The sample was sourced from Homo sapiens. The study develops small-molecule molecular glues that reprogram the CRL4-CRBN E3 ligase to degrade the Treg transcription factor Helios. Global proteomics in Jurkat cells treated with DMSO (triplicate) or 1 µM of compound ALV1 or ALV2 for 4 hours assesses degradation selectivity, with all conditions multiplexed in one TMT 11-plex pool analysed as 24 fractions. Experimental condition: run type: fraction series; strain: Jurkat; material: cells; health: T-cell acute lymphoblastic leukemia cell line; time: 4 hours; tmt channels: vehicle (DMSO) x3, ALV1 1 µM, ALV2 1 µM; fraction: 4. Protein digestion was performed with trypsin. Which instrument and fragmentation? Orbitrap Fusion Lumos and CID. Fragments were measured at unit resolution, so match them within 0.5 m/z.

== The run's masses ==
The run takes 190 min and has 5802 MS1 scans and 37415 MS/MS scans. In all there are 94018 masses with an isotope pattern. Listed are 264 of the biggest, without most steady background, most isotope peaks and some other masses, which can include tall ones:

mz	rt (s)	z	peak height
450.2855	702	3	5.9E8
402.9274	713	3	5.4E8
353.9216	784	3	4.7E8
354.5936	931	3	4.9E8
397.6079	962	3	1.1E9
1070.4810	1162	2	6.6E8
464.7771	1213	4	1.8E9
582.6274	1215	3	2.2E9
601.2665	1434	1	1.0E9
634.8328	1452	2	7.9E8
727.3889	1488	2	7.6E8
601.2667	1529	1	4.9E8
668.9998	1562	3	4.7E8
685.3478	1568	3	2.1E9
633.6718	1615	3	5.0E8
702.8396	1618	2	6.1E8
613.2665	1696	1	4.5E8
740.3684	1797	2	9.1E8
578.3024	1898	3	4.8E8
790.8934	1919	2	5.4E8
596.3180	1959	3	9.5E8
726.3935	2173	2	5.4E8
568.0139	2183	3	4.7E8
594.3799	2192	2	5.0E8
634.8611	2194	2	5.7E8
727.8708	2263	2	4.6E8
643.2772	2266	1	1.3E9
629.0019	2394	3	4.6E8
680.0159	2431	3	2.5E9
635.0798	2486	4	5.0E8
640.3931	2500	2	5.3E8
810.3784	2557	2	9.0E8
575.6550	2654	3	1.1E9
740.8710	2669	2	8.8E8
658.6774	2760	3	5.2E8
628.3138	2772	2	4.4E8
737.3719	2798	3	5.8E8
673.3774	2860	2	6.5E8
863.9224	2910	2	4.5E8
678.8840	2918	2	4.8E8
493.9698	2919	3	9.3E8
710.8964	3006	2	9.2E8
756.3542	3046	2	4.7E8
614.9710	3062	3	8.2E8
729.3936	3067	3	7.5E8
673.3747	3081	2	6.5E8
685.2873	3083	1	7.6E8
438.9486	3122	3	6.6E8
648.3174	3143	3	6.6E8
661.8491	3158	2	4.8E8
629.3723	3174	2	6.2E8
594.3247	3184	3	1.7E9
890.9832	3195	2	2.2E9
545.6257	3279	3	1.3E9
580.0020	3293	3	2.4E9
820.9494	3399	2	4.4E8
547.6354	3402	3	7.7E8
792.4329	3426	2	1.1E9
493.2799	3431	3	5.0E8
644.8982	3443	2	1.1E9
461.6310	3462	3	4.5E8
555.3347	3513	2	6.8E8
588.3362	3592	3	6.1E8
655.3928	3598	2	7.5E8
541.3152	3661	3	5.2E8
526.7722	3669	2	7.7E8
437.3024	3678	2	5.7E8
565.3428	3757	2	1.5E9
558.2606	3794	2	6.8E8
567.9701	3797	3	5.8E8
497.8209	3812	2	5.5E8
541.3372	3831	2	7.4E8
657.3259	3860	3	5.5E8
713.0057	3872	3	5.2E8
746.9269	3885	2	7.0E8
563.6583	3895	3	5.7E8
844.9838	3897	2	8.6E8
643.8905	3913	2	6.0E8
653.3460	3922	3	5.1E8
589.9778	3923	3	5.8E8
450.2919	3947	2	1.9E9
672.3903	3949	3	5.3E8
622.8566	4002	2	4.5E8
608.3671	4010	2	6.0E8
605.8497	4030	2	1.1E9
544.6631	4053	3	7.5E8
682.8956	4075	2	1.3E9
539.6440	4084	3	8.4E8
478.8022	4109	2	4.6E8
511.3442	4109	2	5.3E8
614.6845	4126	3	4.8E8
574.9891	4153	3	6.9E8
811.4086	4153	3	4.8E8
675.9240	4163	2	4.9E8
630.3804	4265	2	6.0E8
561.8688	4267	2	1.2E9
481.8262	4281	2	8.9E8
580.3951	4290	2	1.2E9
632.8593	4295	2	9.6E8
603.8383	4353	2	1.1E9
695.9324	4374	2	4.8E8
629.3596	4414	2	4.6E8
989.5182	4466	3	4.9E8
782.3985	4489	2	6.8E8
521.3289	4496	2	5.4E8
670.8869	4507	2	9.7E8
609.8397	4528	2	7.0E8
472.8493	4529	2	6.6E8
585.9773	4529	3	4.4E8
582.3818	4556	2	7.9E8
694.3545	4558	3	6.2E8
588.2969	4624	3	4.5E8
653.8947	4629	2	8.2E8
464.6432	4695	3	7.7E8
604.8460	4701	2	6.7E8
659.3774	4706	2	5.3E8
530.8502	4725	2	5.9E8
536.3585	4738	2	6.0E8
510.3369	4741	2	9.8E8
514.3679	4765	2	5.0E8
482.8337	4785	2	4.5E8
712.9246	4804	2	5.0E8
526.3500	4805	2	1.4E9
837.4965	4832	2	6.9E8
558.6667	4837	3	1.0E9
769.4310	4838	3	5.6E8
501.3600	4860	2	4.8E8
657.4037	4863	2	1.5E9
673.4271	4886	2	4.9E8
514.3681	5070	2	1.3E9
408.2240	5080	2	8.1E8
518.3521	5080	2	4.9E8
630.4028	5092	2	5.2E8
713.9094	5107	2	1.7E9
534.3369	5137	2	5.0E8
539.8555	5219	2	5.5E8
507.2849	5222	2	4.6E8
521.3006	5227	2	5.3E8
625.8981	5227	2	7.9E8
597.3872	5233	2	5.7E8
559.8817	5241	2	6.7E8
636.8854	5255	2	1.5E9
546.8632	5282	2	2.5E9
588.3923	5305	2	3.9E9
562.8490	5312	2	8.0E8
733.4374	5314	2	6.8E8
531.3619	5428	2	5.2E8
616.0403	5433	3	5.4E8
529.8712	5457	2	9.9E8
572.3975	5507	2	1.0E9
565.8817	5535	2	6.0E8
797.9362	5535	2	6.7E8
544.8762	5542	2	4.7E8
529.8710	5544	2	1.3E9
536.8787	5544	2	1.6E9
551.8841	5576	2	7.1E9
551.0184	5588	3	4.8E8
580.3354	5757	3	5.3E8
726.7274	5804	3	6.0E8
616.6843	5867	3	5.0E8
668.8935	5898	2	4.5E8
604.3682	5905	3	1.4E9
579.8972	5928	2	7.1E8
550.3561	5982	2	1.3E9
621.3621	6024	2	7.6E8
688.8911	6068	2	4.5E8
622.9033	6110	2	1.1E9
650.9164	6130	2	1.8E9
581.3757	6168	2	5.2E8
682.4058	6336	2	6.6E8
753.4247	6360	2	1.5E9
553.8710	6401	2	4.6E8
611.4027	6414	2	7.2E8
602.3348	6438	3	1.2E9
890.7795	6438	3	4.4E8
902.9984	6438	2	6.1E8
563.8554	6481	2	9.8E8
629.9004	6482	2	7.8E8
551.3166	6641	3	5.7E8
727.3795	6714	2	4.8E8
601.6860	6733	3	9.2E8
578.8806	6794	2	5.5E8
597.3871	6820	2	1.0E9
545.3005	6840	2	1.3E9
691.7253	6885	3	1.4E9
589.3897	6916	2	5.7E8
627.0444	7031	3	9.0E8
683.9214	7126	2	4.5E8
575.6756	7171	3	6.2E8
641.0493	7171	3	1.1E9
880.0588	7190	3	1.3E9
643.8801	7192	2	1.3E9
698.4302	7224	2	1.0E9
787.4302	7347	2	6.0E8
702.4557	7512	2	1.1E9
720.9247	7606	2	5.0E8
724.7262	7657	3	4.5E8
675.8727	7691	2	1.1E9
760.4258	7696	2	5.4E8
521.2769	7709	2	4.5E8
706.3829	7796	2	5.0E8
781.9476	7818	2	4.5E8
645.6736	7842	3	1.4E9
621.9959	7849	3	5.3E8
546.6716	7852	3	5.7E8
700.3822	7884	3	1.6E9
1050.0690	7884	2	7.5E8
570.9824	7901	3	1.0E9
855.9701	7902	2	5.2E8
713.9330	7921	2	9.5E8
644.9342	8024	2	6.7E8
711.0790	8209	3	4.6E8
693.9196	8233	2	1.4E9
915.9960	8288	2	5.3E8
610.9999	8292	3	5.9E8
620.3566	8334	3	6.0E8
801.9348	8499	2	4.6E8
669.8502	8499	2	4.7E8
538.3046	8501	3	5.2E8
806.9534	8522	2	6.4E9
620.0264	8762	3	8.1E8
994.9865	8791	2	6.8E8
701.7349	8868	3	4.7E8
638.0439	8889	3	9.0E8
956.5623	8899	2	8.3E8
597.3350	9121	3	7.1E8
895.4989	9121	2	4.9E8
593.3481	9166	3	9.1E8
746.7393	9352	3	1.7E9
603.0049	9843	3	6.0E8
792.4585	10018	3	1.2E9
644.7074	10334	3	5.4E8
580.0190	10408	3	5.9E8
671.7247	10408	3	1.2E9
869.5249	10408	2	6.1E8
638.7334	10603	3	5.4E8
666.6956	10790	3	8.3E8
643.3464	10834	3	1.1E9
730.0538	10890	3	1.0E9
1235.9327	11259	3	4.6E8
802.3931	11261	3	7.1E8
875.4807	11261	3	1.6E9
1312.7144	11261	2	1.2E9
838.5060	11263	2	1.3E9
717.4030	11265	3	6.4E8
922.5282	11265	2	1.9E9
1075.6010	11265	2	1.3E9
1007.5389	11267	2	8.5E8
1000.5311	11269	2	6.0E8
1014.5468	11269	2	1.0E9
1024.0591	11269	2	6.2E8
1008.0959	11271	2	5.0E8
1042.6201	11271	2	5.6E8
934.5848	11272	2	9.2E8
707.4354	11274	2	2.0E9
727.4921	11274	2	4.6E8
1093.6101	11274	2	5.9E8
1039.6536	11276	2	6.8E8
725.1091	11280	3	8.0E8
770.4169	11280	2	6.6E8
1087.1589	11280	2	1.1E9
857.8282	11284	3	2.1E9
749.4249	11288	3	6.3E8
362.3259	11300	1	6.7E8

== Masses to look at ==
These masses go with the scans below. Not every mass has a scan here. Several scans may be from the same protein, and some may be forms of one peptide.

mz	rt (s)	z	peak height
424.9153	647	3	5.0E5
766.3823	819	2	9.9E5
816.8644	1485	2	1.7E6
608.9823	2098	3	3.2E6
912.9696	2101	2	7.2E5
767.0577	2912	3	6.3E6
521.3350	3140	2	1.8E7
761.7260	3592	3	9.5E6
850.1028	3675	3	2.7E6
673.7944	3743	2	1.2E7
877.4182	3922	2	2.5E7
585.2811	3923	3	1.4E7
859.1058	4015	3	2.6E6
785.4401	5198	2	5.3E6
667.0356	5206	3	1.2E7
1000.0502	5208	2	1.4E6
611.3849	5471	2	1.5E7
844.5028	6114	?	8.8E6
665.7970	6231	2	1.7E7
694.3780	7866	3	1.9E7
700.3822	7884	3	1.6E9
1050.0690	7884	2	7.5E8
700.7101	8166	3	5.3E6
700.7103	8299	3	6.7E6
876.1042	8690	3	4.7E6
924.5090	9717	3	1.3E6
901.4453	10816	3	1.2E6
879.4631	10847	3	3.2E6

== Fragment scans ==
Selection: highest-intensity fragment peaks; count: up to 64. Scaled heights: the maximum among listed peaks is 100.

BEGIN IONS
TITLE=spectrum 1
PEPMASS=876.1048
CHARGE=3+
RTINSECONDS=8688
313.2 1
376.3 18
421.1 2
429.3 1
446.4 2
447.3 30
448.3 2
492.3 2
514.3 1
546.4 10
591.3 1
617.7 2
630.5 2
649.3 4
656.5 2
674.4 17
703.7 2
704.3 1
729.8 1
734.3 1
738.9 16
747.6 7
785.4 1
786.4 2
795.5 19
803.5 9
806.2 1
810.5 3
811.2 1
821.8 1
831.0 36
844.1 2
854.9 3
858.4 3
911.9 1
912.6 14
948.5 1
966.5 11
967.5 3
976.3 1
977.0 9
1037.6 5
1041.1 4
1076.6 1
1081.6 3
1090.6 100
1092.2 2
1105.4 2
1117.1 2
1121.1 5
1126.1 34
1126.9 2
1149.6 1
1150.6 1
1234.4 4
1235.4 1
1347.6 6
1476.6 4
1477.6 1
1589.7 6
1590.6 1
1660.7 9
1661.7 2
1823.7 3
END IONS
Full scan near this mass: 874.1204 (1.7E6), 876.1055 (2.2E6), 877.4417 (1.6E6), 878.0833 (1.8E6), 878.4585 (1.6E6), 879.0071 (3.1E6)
Assignment: [TMT6plex]-ASTC[Carbamidomethyl]PDDEEIELAYEQVAK[TMT6plex]
Confidence in the match: firm
What each peak is: 376.3 y1+, 447.3 y2+, 448.3 y2+ isotope, 546.4 y3+, 617.7 b9++, 649.3 b4+, 674.4 y4+, 738.9 b11++, 795.5 b12++, 803.5 y5+, 831.0 b13++, 912.6 b14++, 966.5 y6+, 967.5 y6+ isotope, 977.0 b15++, 1037.6 y7+, 1041.1 b16++, 1081.6 b17-H2O++, 1090.6 b17++, 1105.4 b8+, 1126.1 b18++, 1234.4 b9+, 1235.4 b9+ isotope, 1347.6 b10+, 1476.6 b11+, 1477.6 b11+ isotope, 1589.7 b12+, 1590.6 b12+ isotope, 1660.7 b13+, 1661.7 b13+ isotope, 1823.7 b14+

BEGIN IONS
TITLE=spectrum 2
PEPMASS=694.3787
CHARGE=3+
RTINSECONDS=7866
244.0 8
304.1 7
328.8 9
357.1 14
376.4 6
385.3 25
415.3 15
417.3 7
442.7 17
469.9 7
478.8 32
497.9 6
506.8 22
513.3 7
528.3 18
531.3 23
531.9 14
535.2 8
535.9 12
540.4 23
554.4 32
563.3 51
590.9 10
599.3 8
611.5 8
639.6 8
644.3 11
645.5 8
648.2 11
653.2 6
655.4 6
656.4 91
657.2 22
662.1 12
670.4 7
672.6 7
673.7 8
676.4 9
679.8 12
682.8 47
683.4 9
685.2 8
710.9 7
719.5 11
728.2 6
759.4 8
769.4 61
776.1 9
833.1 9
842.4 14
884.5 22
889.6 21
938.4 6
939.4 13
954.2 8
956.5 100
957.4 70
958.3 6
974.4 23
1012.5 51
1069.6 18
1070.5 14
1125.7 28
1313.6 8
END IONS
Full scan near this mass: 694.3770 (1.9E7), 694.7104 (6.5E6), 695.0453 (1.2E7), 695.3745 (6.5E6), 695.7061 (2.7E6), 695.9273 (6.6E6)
Assignment: [TMT6plex]-ANLQIDQINT[Dehydrated]DLNLER
Confidence in the match: fair
Also possible: [TMT6plex]-ANLQIDQINTD[Dehydrated]LNLER (speculative)
What each peak is, assuming the first: 304.1 y2+, 328.8 b4++, 385.3 b5++, 415.3 b2+, 417.3 y3+, 442.7 b6++, 469.9 y8-H2O++, 478.8 y8++, 506.8 b7++, 513.3 y4-H2O+, 528.3 b3+, 531.3 y4+, 535.2 y9++, 554.4 b8-H2O++, 563.3 b8++, 599.3 y10++, 611.5 b9-H2O++, 644.3 y5+, 656.4 b4+, 657.2 b4+ isotope, 662.1 b10++, 719.5 b11++, 759.4 y6+, 769.4 b5+, 776.1 b12++, 833.1 b13++, 842.4 y7+, 884.5 b6+, 889.6 b14++, 938.4 y8-H2O+, 939.4 y8-NH3+, 954.2 b15++, 956.5 y8+, 957.4 y8+ isotope, 1012.5 b7+, 1069.6 y9+, 1070.5 y9+ isotope, 1125.7 b8+

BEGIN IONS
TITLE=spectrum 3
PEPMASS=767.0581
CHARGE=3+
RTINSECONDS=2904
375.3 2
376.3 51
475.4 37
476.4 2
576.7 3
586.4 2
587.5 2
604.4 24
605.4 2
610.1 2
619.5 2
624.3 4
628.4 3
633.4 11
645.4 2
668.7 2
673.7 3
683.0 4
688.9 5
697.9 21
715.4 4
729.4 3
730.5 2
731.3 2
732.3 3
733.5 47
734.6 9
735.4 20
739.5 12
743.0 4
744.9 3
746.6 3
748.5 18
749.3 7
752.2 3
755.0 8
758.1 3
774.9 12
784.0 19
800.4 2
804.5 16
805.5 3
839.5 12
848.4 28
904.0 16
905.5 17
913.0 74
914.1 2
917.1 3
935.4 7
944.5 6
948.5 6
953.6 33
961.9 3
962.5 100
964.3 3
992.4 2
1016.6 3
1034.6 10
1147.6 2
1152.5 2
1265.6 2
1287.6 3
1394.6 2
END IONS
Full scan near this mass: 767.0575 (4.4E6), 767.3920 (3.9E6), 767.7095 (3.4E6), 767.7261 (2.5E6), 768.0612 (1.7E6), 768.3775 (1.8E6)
Assignment: K[TMT6plex]M[Oxidation]EDSVGC[Carbamidomethyl]LETAEEVK[TMT6plex]
Confidence in the match: tentative
Also possible: [TMT6plex]-KM[Oxidation]EDSVGC[Carbamidomethyl]LETAEEVK[TMT6plex] (tentative)
What each peak is, assuming the first: 375.3 b4++, 376.3 y1+, 475.4 y2+, 476.4 y2+ isotope, 576.7 b8++, 586.4 y3-H2O+, 604.4 y3+, 605.4 y3+ isotope, 624.3 b9-H2O++, 633.4 b9++, 683.0 y10++, 697.9 b10++, 715.4 y4-H2O+, 731.3 b4-H2O+, 733.5 y4+, 734.6 y4+ isotope, 739.5 b11-H2O++, 748.5 b11++, 774.9 b12-H2O++, 784.0 b12++, 804.5 y5+, 805.5 y5+ isotope, 839.5 b13-H2O++, 848.4 b13++, 904.0 b14-H2O++, 905.5 y6+, 913.0 b14++, 935.4 b6+, 953.6 b15-H2O++, 962.5 b15++, 992.4 b7+, 1016.6 y7-H2O+, 1034.6 y7+, 1147.6 y8+, 1152.5 b8+, 1265.6 b9+, 1394.6 b10+

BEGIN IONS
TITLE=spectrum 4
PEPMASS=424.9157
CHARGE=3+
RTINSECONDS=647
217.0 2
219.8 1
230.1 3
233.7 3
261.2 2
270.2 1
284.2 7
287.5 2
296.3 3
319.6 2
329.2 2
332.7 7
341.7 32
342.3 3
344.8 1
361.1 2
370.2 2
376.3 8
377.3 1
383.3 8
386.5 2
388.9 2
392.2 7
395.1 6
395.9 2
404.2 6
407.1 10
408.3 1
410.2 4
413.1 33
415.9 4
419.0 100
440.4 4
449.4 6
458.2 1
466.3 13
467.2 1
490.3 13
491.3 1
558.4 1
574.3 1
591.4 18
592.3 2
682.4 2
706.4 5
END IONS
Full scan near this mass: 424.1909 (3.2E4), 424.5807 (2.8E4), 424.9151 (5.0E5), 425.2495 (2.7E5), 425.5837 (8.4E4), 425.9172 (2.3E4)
Assignment: [TMT6plex]-VHTDTNK[TMT6plex]
Confidence in the match: firm
What each peak is: 233.7 b2++, 284.2 b3++, 296.3 y3++, 332.7 b4-H2O++, 341.7 b4++, 376.3 y1+, 377.3 y1+ isotope, 392.2 b5++, 404.2 y5++, 419.0 precursor-H2O+++, 449.4 b6++, 466.3 b2+, 467.2 b2+ isotope, 490.3 y2+, 491.3 y2+ isotope, 591.4 y3+, 592.3 y3+ isotope, 682.4 b4+, 706.4 y4+

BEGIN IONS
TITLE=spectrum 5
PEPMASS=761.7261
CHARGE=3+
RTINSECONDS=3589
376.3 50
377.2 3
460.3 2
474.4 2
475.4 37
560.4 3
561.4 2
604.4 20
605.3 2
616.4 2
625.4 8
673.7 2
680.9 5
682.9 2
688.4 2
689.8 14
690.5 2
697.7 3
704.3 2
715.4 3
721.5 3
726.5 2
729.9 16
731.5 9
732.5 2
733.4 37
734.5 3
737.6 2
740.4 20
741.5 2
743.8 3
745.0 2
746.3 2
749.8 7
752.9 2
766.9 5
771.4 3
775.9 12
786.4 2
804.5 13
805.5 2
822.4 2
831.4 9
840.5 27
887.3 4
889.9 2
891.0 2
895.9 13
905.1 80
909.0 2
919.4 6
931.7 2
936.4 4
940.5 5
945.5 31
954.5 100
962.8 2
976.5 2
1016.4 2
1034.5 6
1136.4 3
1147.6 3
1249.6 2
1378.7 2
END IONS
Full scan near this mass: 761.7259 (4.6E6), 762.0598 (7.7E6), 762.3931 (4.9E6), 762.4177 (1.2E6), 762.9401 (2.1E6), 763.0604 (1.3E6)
Assignment: K[TMT6plex]MEDSVGC[Carbamidomethyl]LETAEEVK[TMT6plex]
Confidence in the match: fair
Also possible: [TMT6plex]-KMEDSVGC[Carbamidomethyl]LETAEEVK[TMT6plex] (speculative)
What each peak is, assuming the first: 376.3 y1+, 377.2 y1+ isotope, 475.4 y2+, 604.4 y3+, 605.3 y3+ isotope, 616.4 b9-H2O++, 625.4 b9++, 680.9 b10-H2O++, 682.9 y10++, 689.8 b10++, 731.5 b11-H2O++, 733.4 y4+, 734.5 y4+ isotope, 740.4 b11++, 775.9 y12++ or b12++, 786.4 y5-H2O+, 804.5 y5+, 805.5 y5+ isotope, 831.4 b13-H2O++, 840.5 b13++, 895.9 b14-H2O++, 905.1 b14++, 919.4 b6+, 945.5 b15-H2O++, 954.5 b15++, 976.5 b7+, 1034.5 y7+, 1136.4 b8+, 1147.6 y8+, 1249.6 b9+, 1378.7 b10+

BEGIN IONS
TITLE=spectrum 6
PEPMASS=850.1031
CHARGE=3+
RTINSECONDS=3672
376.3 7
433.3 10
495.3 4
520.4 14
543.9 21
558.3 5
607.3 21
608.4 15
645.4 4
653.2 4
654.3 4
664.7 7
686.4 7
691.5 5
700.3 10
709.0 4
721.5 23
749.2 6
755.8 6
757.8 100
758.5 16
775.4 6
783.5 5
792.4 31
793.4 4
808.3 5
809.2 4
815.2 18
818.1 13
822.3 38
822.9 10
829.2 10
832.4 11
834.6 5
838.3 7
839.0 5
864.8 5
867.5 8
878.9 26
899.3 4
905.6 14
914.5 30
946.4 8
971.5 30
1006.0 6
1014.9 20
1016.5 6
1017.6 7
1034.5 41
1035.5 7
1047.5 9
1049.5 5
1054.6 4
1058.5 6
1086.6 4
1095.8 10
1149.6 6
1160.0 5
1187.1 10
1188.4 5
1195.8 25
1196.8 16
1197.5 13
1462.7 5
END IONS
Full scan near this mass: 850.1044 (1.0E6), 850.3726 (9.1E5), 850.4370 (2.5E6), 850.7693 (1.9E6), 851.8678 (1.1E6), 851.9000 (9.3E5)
Assignment: [TMT6plex]-Q[Deamidated]AQQERDELADEIANSSGK[TMT6plex]
Confidence in the match: fair
Also possible: [TMT6plex]-QAQ[Deamidated]QERDELADEIANSSGK[TMT6plex] (speculative)
What each peak is, assuming the first: 376.3 y1+, 433.3 y2+, 520.4 y3+, 543.9 b7++, 558.3 b3+, 607.3 y4+, 686.4 b4+, 700.3 b10++, 721.5 y5+, 757.8 b11++, 775.4 y6-NH3+, 792.4 y6+, 793.4 y6+ isotope, 822.3 b12++, 867.5 y14++, 878.9 b13++, 905.6 y7+, 914.5 b14++, 971.5 b6+ or b15++, 1006.0 b16-H2O++, 1014.9 b16++, 1016.5 y8-H2O+, 1017.6 y8-NH3+, 1034.5 y8+, 1035.5 y8+ isotope, 1049.5 b17-H2O++, 1095.8 y18++, 1149.6 y9+, 1197.5 b8-H2O+, 1462.7 y12+

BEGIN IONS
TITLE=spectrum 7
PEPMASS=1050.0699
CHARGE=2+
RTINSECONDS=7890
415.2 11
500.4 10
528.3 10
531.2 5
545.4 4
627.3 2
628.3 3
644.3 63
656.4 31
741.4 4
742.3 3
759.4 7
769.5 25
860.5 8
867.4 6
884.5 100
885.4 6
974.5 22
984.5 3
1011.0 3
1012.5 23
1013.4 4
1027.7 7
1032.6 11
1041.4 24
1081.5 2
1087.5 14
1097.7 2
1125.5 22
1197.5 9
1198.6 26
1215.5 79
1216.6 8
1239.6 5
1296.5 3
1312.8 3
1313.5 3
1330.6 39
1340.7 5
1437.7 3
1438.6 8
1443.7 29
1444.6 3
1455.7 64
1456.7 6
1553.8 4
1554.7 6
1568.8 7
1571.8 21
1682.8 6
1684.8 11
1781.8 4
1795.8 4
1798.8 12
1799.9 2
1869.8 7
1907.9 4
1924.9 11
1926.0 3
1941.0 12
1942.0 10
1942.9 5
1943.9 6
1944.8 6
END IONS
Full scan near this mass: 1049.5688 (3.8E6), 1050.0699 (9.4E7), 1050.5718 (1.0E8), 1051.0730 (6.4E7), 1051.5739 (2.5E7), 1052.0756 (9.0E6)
Assignment: [TMT6plex]-ANLQIDQINTDLNLER
Confidence in the match: firm
What each peak is: 415.2 b2+, 500.4 a3+, 528.3 b3+, 531.2 y4+, 627.3 y5-NH3+, 628.3 a4+, 644.3 y5+, 656.4 b4+, 759.4 y6+, 769.5 b5+, 860.5 y7+, 867.4 b6-NH3+, 884.5 b6+, 885.4 b6+ isotope, 974.5 y8+, 984.5 a7+, 1012.5 b7+, 1013.4 b7+ isotope, 1087.5 y9+, 1097.7 a8+, 1125.5 b8+, 1197.5 y10-H2O+, 1198.6 y10-NH3+, 1215.5 y10+, 1216.6 y10+ isotope, 1239.6 b9+, 1313.5 y11-NH3+, 1330.6 y11+, 1340.7 b10+, 1437.7 b11-H2O+, 1438.6 b11-NH3+, 1443.7 y12+, 1444.6 y12+ isotope, 1455.7 b11+, 1456.7 b11+ isotope, 1553.8 y13-H2O+, 1554.7 y13-NH3+, 1568.8 b12+, 1571.8 y13+, 1682.8 b13+, 1684.8 y14+, 1781.8 y15-NH3+, 1795.8 b14+, 1798.8 y15+, 1799.9 y15+ isotope, 1907.9 b15-NH3+, 1924.9 b15+, 1926.0 b15+ isotope

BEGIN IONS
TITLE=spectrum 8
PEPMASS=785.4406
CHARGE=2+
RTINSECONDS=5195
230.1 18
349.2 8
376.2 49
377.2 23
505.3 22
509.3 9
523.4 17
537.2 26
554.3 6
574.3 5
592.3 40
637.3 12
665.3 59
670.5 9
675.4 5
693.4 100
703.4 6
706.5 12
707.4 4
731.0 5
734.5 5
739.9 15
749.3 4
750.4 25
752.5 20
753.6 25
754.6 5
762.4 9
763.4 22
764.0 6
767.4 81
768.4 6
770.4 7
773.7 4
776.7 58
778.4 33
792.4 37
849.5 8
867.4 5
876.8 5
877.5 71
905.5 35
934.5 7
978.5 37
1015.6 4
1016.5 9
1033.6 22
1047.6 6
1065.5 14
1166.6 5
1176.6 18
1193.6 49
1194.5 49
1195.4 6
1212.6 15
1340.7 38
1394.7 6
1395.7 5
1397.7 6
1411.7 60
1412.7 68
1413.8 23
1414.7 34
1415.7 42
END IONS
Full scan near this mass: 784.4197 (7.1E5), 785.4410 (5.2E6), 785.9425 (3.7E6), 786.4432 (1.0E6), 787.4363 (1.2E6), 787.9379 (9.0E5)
Assignment: [TMT6plex]-FC[Carbamidomethyl]QLVTSEK[TMT6plex]
Confidence in the match: firm
What each peak is: 349.2 a1+, 376.2 y1+, 377.2 b1+, 505.3 y2+, 509.3 a2+, 537.2 b2+, 574.3 y3-H2O+, 592.3 y3+, 637.3 a3+, 665.3 b3+, 675.4 y4-H2O+, 693.4 y4+, 750.4 a4+, 776.7 precursor-H2O++, 778.4 b4+, 792.4 y5+, 849.5 a5+, 877.5 b5+, 905.5 y6+, 978.5 b6+, 1015.6 y7-H2O+, 1016.5 y7-NH3+, 1033.6 y7+, 1047.6 b7-H2O+, 1065.5 b7+, 1166.6 a8+, 1176.6 b8-H2O+ or y8-NH3+, 1193.6 y8+, 1194.5 b8+, 1195.4 b8+ isotope

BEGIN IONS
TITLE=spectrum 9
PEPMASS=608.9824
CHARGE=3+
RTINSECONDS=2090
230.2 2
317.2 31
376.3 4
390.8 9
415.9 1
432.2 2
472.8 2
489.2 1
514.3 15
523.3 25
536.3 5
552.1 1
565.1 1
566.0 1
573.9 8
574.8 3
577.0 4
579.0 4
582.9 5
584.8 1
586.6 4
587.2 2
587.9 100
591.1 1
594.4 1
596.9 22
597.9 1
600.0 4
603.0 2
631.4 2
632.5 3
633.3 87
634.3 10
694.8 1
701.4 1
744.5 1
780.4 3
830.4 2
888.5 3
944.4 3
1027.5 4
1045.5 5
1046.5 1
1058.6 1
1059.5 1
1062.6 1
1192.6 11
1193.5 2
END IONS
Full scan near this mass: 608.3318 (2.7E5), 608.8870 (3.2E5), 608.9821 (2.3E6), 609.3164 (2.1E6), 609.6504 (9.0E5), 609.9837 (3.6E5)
Assignment: [TMT6plex]-TQNQENTFPC[Carbamidomethyl]K[TMT6plex]
Confidence in the match: firm
What each peak is: 317.2 y3++, 376.3 y1+, 390.8 y4++, 514.3 b7-H2O++, 523.3 b7++, 536.3 y2+, 587.9 b8-H2O++, 596.9 b8++, 633.3 y3+, 634.3 y3+ isotope, 701.4 b4+, 780.4 y4+, 830.4 b5+, 944.4 b6+, 1027.5 b7-H2O+, 1045.5 b7+, 1046.5 b7+ isotope, 1192.6 b8+, 1193.5 b8+ isotope

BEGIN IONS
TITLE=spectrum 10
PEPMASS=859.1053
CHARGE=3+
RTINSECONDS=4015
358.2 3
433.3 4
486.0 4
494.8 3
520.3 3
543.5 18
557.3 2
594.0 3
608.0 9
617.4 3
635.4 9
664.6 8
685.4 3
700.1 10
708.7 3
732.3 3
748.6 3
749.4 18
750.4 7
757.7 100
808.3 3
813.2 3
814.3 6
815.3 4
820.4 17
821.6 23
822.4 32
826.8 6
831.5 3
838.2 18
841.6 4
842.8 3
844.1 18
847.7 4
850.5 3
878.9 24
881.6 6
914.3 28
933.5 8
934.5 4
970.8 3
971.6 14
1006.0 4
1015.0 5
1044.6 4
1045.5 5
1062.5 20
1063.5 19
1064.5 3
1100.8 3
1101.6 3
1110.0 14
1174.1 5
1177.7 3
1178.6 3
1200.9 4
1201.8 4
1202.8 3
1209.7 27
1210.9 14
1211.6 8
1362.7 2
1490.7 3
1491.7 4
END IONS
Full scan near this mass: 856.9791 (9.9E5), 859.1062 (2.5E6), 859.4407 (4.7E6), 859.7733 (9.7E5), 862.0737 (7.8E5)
Assignment: [TMT6plex]-QAQQERDELADEIANS[Formyl]SGK[TMT6plex]
Confidence in the match: fair
Also possible: [TMT6plex]-QAQQERDELADEIANSS[Formyl]GK[TMT6plex] (speculative)
What each peak is, assuming the first: 358.2 b1+, 433.3 y2+, 520.3 y3+, 543.5 b7++, 557.3 b3+, 608.0 b8++, 617.4 y4-H2O+, 635.4 y4+, 685.4 b4+, 700.1 b10++, 749.4 y5+, 750.4 y5+ isotope, 757.7 b11++, 814.3 b5+, 815.3 b5+ isotope, 820.4 y6+, 878.9 b13++, 881.6 y14++, 914.3 b14++, 933.5 y7+, 934.5 y7+ isotope, 1044.6 y8-H2O+, 1045.5 y8-NH3+, 1062.5 y8+, 1110.0 y18++, 1177.7 y9+, 1490.7 y12+

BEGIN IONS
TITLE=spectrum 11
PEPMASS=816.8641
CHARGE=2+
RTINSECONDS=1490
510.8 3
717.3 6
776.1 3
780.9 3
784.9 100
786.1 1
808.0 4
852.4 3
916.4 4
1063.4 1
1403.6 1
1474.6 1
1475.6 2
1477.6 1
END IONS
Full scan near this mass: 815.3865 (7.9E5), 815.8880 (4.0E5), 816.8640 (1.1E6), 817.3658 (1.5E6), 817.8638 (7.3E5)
Assignment: [TMT6plex]-ENEDSC[Carbamidomethyl]VTFM[Oxidation]R
Confidence in the match: tentative
What each peak is: 717.3 b4+, 808.0 precursor-H2O++, 916.4 y7+, 1063.4 b7+

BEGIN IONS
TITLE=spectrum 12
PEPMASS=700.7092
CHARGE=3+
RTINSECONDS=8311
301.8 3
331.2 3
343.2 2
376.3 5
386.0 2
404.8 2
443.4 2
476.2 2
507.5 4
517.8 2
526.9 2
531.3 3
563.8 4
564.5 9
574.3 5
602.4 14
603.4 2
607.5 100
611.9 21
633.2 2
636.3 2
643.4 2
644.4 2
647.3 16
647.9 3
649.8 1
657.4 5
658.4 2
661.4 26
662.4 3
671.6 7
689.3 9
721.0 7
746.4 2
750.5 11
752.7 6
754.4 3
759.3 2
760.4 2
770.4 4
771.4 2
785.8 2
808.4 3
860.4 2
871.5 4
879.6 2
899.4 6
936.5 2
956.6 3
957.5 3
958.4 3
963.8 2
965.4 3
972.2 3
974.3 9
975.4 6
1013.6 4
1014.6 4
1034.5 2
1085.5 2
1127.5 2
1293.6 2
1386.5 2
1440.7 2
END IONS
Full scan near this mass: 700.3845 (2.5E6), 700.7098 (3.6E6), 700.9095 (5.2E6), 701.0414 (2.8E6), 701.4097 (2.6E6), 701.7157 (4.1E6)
Against scan 7, the neutral mass is about 0.98 Da heavier. Shared peaks include that scan's y4+, y6+ and y8+.
Assignment: [TMT6plex]-AN[Deamidated]LQIDQINTDLNLER
Confidence in the match: fair
Also possible: [TMT6plex]-ANLQ[Deamidated]IDQINTDLNLER (speculative)
What each peak is, assuming the first: 531.3 y4+, 563.8 b8++, 611.9 b9-H2O++, 657.4 b4+, 658.4 b4+ isotope, 671.6 b10++, 759.3 y6+, 770.4 b5+, 771.4 b5+ isotope, 956.6 y8-H2O+, 957.5 y8-NH3+, 974.3 y8+, 975.4 y8+ isotope, 1013.6 b7+

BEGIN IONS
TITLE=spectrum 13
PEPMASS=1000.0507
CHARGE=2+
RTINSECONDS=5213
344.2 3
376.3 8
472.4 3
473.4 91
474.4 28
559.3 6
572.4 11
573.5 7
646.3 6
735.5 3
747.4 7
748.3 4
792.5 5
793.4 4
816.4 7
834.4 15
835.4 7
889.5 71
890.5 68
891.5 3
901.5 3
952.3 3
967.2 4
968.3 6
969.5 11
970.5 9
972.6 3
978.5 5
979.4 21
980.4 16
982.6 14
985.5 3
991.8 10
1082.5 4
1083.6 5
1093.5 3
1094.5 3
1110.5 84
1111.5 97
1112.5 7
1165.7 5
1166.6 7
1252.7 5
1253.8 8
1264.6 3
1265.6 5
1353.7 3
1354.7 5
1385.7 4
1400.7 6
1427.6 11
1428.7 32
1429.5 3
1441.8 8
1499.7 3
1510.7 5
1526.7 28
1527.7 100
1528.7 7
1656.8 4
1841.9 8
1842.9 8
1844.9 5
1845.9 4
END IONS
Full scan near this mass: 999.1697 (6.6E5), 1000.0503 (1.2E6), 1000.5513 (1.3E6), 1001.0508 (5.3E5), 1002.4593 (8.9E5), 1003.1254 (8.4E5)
Assignment: [TMT6plex]-NSQSTSYLPGYVPK[TMT6plex]
Confidence in the match: firm
What each peak is: 344.2 b1+, 376.3 y1+, 473.4 y2+, 474.4 y2+ isotope, 559.3 b3+, 572.4 y3+, 646.3 b4+, 735.5 y4+, 747.4 b5+, 792.5 y5+, 816.4 b6-H2O+, 834.4 b6+, 835.4 b6+ isotope, 889.5 y6+, 969.5 a7+, 979.4 b7-H2O+, 985.5 y7-NH3+, 991.8 precursor-NH3++, 1082.5 a8+, 1093.5 b8-NH3+, 1110.5 b8+, 1165.7 y8+, 1252.7 y9+, 1264.6 b10+, 1353.7 y10+, 1427.6 b11+, 1526.7 b12+

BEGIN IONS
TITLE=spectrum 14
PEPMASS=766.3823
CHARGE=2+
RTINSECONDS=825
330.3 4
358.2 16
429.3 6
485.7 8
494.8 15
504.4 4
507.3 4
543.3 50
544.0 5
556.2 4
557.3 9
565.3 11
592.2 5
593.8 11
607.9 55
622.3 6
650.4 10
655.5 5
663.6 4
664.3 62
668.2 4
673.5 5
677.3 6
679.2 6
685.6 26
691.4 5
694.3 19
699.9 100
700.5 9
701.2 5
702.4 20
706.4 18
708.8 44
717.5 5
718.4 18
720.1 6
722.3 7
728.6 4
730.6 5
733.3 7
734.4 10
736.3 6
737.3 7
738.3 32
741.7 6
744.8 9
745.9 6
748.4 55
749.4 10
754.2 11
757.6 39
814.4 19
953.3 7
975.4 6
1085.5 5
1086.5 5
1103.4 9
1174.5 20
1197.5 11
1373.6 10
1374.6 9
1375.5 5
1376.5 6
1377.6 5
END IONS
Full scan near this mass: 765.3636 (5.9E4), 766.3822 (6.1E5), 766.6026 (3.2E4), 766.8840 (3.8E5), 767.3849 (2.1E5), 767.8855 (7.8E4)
Assignment: [TMT6plex]-QAQQERDELAD
Confidence in the match: firm
What each peak is: 330.3 a1+, 358.2 b1+, 429.3 b2+, 485.7 b6++, 543.3 b7++ or y9-H2O++, 557.3 b3+, 607.9 b8++, 664.3 b9++, 668.2 b4-NH3+, 699.9 b10++, 718.4 y6+, 757.6 precursor-H2O++, 814.4 b5+, 975.4 y8+, 1103.4 y9+, 1174.5 y10+, 1197.5 b8-NH3+

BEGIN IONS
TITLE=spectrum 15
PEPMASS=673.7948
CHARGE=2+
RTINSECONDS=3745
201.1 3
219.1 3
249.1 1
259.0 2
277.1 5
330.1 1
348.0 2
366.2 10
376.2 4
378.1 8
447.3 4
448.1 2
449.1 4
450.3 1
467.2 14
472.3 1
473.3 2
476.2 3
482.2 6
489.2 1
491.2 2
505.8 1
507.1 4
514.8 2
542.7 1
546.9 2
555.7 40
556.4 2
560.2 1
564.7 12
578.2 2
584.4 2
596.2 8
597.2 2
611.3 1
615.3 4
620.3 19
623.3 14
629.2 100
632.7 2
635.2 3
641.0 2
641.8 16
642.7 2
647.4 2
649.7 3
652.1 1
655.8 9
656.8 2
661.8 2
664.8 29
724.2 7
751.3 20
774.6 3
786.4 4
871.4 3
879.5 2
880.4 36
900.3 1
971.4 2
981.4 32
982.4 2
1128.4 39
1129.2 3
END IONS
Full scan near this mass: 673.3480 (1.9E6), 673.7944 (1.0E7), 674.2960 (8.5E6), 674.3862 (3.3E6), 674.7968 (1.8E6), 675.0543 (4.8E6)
Assignment: [TMT6plex]-DMFQETM[Oxidation]EA
Confidence in the match: firm
What each peak is: 201.1 y2-H2O+, 219.1 y2+, 366.2 y3+, 449.1 y4-H2O+, 467.2 y4+, 476.2 b2+, 578.2 y5-H2O+, 596.2 y5+, 597.2 y5+ isotope, 623.3 b3+, 664.8 precursor-H2O++, 724.2 y6+, 751.3 b4+, 871.4 y7+, 880.4 b5+, 981.4 b6+, 982.4 b6+ isotope, 1128.4 b7+

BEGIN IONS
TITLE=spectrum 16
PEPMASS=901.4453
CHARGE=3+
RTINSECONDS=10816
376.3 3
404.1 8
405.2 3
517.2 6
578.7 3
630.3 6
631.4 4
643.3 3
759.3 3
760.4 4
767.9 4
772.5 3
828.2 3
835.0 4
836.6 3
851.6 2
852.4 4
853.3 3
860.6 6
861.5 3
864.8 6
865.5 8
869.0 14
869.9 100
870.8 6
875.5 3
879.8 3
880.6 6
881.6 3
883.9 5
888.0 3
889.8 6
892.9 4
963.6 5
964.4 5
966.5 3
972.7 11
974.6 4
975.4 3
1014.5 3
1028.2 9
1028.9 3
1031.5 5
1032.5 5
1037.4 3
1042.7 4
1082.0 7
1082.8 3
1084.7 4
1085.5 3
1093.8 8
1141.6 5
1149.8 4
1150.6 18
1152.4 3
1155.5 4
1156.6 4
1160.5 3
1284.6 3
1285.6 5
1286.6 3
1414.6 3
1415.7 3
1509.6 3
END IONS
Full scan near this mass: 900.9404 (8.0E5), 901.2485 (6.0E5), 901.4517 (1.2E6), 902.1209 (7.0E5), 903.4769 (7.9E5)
Assignment: [TMT6plex]-IAQ[Deamidated]LEEELEEEQGNTELINDR
Confidence in the match: tentative
Also possible: [TMT6plex]-IAQLEEELEEEQ[Deamidated]GNTELINDR (speculative); [TMT6plex]-IAQLEEELEEEQGN[Deamidated]TELINDR (speculative)
What each peak is, assuming the first: 404.1 y3+, 517.2 y4+, 630.3 y5+, 759.3 y6+, 772.5 b11++, 836.6 b12++, 972.7 b15++, 1014.5 y9-NH3+, 1028.2 b16-H2O++, 1031.5 y9+, 1150.6 b18++, 1156.6 b8+, 1285.6 b9+, 1286.6 b9+ isotope, 1414.6 b10+, 1415.7 b10+ isotope

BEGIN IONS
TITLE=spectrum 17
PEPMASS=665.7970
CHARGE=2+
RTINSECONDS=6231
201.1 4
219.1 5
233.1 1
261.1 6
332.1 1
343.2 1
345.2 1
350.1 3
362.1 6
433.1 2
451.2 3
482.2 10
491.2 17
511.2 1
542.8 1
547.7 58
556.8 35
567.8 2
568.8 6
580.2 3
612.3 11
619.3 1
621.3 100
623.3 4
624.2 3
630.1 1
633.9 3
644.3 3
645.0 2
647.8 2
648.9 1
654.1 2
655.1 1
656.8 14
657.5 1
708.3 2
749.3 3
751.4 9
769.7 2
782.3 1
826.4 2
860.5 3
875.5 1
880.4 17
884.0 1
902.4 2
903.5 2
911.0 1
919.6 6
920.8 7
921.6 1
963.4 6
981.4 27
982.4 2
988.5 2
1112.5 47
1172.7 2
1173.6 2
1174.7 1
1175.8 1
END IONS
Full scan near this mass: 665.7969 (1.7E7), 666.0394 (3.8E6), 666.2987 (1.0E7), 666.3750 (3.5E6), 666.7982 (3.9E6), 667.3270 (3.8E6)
Relative to scan 15, the neutral mass is about 16.00 Da lighter. The peaks in common include that scan's b3+, b4+, b5+, b6+ and y2+. Shifted by that mass: that scan's b7+ to 1112.5, y3+ to 350.1, y4+ to 451.2, y5+ to 580.2, y6+ to 708.3.
Assignment: [TMT6plex]-DMFQETMEA
Confidence in the match: firm
What each peak is: 201.1 y2-H2O+, 219.1 y2+, 350.1 y3+, 451.2 y4+, 580.2 y5+, 623.3 b3+, 656.8 precursor-H2O++, 708.3 y6+, 751.4 b4+, 880.4 b5+, 963.4 b6-H2O+, 981.4 b6+, 982.4 b6+ isotope, 1112.5 b7+

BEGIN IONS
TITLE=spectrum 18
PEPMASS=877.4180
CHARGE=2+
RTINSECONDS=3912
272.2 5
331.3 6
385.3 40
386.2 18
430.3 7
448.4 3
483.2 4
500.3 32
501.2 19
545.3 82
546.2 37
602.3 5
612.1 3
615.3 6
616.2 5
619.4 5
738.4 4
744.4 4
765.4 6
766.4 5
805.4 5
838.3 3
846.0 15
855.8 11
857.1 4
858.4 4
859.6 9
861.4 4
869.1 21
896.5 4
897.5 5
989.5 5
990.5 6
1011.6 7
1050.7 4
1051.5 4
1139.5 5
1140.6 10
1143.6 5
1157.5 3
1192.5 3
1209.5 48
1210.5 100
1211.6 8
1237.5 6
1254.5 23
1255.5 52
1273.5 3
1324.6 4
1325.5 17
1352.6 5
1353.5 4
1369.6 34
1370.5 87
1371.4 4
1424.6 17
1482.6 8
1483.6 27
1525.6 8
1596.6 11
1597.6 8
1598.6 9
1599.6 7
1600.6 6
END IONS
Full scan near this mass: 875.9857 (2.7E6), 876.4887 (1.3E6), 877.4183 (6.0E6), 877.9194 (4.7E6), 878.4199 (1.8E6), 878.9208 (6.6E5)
Assignment: [TMT6plex]-TVDGYMNEDDLPR
Confidence in the match: firm
What each peak is: 272.2 y2+, 331.3 b1+, 385.3 y3+, 430.3 b2+, 483.2 y4-NH3+, 500.3 y4+, 545.3 b3+, 546.2 b3+ isotope, 602.3 b4+, 615.3 y5+, 744.4 y6+, 765.4 b5+, 858.4 y7+, 896.5 b6+, 989.5 y8+, 1139.5 b8+, 1192.5 y10-NH3+, 1209.5 y10+, 1237.5 b9-NH3+, 1254.5 b9+, 1324.6 y11+, 1352.6 b10-NH3+, 1353.5 b10-NH3+ isotope, 1369.6 b10+, 1482.6 b11+

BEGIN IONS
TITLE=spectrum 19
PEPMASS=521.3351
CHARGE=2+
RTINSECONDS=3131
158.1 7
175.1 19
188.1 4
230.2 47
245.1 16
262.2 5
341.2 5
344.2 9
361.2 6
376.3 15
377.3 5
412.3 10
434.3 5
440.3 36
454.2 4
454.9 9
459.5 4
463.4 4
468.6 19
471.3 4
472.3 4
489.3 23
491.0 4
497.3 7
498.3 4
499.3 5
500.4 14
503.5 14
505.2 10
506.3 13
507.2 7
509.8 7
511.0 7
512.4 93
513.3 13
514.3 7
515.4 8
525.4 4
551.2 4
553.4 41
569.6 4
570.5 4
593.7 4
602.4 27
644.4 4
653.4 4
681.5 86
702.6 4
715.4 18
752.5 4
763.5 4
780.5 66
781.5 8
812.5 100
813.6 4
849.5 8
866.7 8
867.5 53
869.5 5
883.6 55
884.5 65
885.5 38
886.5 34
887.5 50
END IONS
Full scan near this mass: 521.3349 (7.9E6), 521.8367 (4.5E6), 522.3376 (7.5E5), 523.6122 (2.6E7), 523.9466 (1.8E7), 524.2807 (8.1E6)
Assignment: [TMT6plex]-PLLQVSR
Confidence in the match: firm
What each peak is: 158.1 y1-NH3+, 175.1 y1+, 245.1 y2-NH3+ or y4++, 262.2 y2+, 344.2 y3-NH3+, 361.2 y3+, 412.3 a2+, 440.3 b2+, 471.3 y4-H2O+, 472.3 y4-NH3+, 489.3 y4+, 512.4 precursor-H2O++, 525.4 a3+, 553.4 b3+, 602.4 y5+, 653.4 a4+, 681.5 b4+, 715.4 y6+, 752.5 a5+, 763.5 b5-NH3+, 780.5 b5+, 781.5 b5+ isotope, 849.5 b6-H2O+, 867.5 b6+

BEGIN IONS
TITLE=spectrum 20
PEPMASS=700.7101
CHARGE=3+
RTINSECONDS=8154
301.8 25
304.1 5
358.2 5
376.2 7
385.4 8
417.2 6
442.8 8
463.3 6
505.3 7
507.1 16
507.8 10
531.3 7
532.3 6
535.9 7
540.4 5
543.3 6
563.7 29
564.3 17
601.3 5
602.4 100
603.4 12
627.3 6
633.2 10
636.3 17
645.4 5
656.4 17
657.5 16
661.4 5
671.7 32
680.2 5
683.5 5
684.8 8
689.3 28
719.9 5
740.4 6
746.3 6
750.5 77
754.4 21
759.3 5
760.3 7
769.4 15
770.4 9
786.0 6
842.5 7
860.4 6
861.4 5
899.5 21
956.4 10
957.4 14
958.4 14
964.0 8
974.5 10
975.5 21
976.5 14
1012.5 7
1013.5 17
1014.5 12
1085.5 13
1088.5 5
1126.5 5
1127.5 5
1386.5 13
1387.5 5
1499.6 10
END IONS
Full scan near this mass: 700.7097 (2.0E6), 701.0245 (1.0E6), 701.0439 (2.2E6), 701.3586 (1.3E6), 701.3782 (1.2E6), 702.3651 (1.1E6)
Compared with scan 7, the neutral mass is about 0.98 Da heavier. Shared peaks include scan 7's b4+, b5+ and b7+.
Assignment: [TMT6plex]-ANLQIDQINTDLN[Deamidated]LER
Confidence in the match: tentative
Also possible: [TMT6plex]-ANLQIDQ[Deamidated]INTDLNLER (speculative); [TMT6plex]-ANLQIDQIN[Deamidated]TDLNLER (speculative)
What each peak is, assuming the first: 304.1 y2+, 417.2 y3+, 442.8 b6++, 535.9 y9-H2O++, 563.7 b8++, 627.3 y5-H2O+, 645.4 y5+, 656.4 b4+, 760.3 y6+, 769.4 b5+, 770.4 b5+ isotope, 842.5 b13++, 957.4 y8-H2O+, 975.5 y8+, 976.5 y8+ isotope, 1012.5 b7+, 1088.5 y9+

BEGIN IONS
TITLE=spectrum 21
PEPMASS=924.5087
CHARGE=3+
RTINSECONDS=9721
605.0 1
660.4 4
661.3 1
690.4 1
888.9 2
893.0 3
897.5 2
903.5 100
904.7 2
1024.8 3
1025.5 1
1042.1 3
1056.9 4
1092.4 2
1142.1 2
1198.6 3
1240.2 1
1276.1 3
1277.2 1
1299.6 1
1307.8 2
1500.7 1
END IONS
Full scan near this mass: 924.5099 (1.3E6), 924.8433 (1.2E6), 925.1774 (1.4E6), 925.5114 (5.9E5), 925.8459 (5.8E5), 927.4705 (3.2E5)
Assignment: [TMT6plex]-M[Oxidation]IVTPQSNRPVMGIVQDTLTAVR
Confidence in the match: good
What each peak is: 660.4 y6+, 661.3 y6+ isotope, 690.4 b4+, 897.5 b6-H2O+, 903.5 y8+, 904.7 y8+ isotope, 1042.1 y19++, 1056.9 b17++, 1198.6 y22++

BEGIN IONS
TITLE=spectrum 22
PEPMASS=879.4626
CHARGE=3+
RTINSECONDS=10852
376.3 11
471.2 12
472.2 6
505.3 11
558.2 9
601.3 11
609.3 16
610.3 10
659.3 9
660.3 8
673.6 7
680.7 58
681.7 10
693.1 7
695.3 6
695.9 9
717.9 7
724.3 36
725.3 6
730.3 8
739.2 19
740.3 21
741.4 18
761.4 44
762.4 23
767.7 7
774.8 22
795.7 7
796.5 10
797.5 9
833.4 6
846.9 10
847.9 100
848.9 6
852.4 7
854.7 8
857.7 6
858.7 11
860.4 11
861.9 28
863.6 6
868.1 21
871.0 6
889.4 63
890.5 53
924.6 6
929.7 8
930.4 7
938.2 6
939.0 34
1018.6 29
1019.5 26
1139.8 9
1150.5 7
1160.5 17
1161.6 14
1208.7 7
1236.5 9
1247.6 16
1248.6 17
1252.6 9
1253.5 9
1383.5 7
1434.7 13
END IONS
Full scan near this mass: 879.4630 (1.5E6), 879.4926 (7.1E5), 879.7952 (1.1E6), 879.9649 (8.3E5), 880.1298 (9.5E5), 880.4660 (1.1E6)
Assignment: [TMT6plex]-AGGWPVGGGLGNHSGGWVPQFLTR
Confidence in the match: firm
What each peak is: 601.3 b4+, 695.3 b13++, 739.2 b14++, 761.4 y6+, 762.4 y6+ isotope, 795.7 b16++, 860.4 y7+, 863.6 y16++, 889.4 b17++, 1018.6 y20++, 1160.5 y10+, 1161.6 y10+ isotope, 1247.6 y11+, 1252.6 b12+

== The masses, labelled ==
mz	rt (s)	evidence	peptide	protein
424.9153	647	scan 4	[TMT6plex]-VHTDTNK[TMT6plex]	CLIC1
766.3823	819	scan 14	[TMT6plex]-QAQQERDELAD	MYH9
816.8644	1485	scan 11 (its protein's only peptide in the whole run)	[TMT6plex]-ENEDSC[Carbamidomethyl]VTFM[Oxidation]R (uncertain)	DNTT, if the peptide is right (rests on one peptide)
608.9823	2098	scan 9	[TMT6plex]-TQNQENTFPC[Carbamidomethyl]K[TMT6plex]	MIDEAS
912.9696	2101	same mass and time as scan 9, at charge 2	[TMT6plex]-TQNQENTFPC[Carbamidomethyl]K[TMT6plex]	MIDEAS
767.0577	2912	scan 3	K[TMT6plex]M[Oxidation]EDSVGC[Carbamidomethyl]LETAEEVK[TMT6plex] (site uncertain)	MYH9
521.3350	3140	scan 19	[TMT6plex]-PLLQVSR	MYH9
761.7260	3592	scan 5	K[TMT6plex]MEDSVGC[Carbamidomethyl]LETAEEVK[TMT6plex] (site uncertain)	MYH9
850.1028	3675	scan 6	[TMT6plex]-Q[Deamidated]AQQERDELADEIANSSGK[TMT6plex] (site uncertain)	MYH9
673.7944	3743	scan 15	[TMT6plex]-DMFQETM[Oxidation]EA	MYH9
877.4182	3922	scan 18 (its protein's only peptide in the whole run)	[TMT6plex]-TVDGYMNEDDLPR	CDCA7 (rests on one peptide)
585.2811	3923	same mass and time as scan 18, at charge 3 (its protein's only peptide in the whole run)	[TMT6plex]-TVDGYMNEDDLPR	CDCA7 (rests on one peptide)
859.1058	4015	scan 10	[TMT6plex]-QAQQERDELADEIANS[Formyl]SGK[TMT6plex] (site uncertain)	MYH9
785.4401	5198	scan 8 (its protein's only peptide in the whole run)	[TMT6plex]-FC[Carbamidomethyl]QLVTSEK[TMT6plex]	JMJD1C (rests on one peptide)
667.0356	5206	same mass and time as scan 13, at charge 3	[TMT6plex]-NSQSTSYLPGYVPK[TMT6plex]	MRPL21
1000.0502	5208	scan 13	[TMT6plex]-NSQSTSYLPGYVPK[TMT6plex]	MRPL21
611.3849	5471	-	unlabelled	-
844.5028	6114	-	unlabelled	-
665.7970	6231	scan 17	[TMT6plex]-DMFQETMEA	MYH9
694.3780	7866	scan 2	[TMT6plex]-ANLQIDQINT[Dehydrated]DLNLER (site uncertain)	MYH9
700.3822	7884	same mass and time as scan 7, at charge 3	[TMT6plex]-ANLQIDQINTDLNLER	MYH9
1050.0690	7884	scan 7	[TMT6plex]-ANLQIDQINTDLNLER	MYH9
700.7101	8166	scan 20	[TMT6plex]-ANLQIDQINTDLN[Deamidated]LER (uncertain)	MYH9, if the peptide is right
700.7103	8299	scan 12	[TMT6plex]-AN[Deamidated]LQIDQINTDLNLER (site uncertain)	MYH9
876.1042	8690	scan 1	[TMT6plex]-ASTC[Carbamidomethyl]PDDEEIELAYEQVAK[TMT6plex]	CLIC1
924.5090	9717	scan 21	[TMT6plex]-M[Oxidation]IVTPQSNRPVMGIVQDTLTAVR	POLR2A
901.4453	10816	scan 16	[TMT6plex]-IAQ[Deamidated]LEEELEEEQGNTELINDR (uncertain)	MYH9, if the peptide is right
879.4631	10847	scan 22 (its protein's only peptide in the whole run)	[TMT6plex]-AGGWPVGGGLGNHSGGWVPQFLTR	ZNF646 (rests on one peptide)

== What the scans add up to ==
- Scans 1 and 4: 2 peptides of Chloride intracellular channel protein 1 (CLIC1, O00299). These scans cover residues 73-79 and 220-238 of its 241 residues.
- Scans 2, 3, 5, 6, 7, 10, 12, 14, 15, 17 and 19: 6 peptides of Myosin-9 (MYH9, P35579). These scans cover residues 317-325, 836-842, 1372-1387, 1698-1716 and 1755-1770 of its 1960 residues. Scans 16 and 20 may belong here too.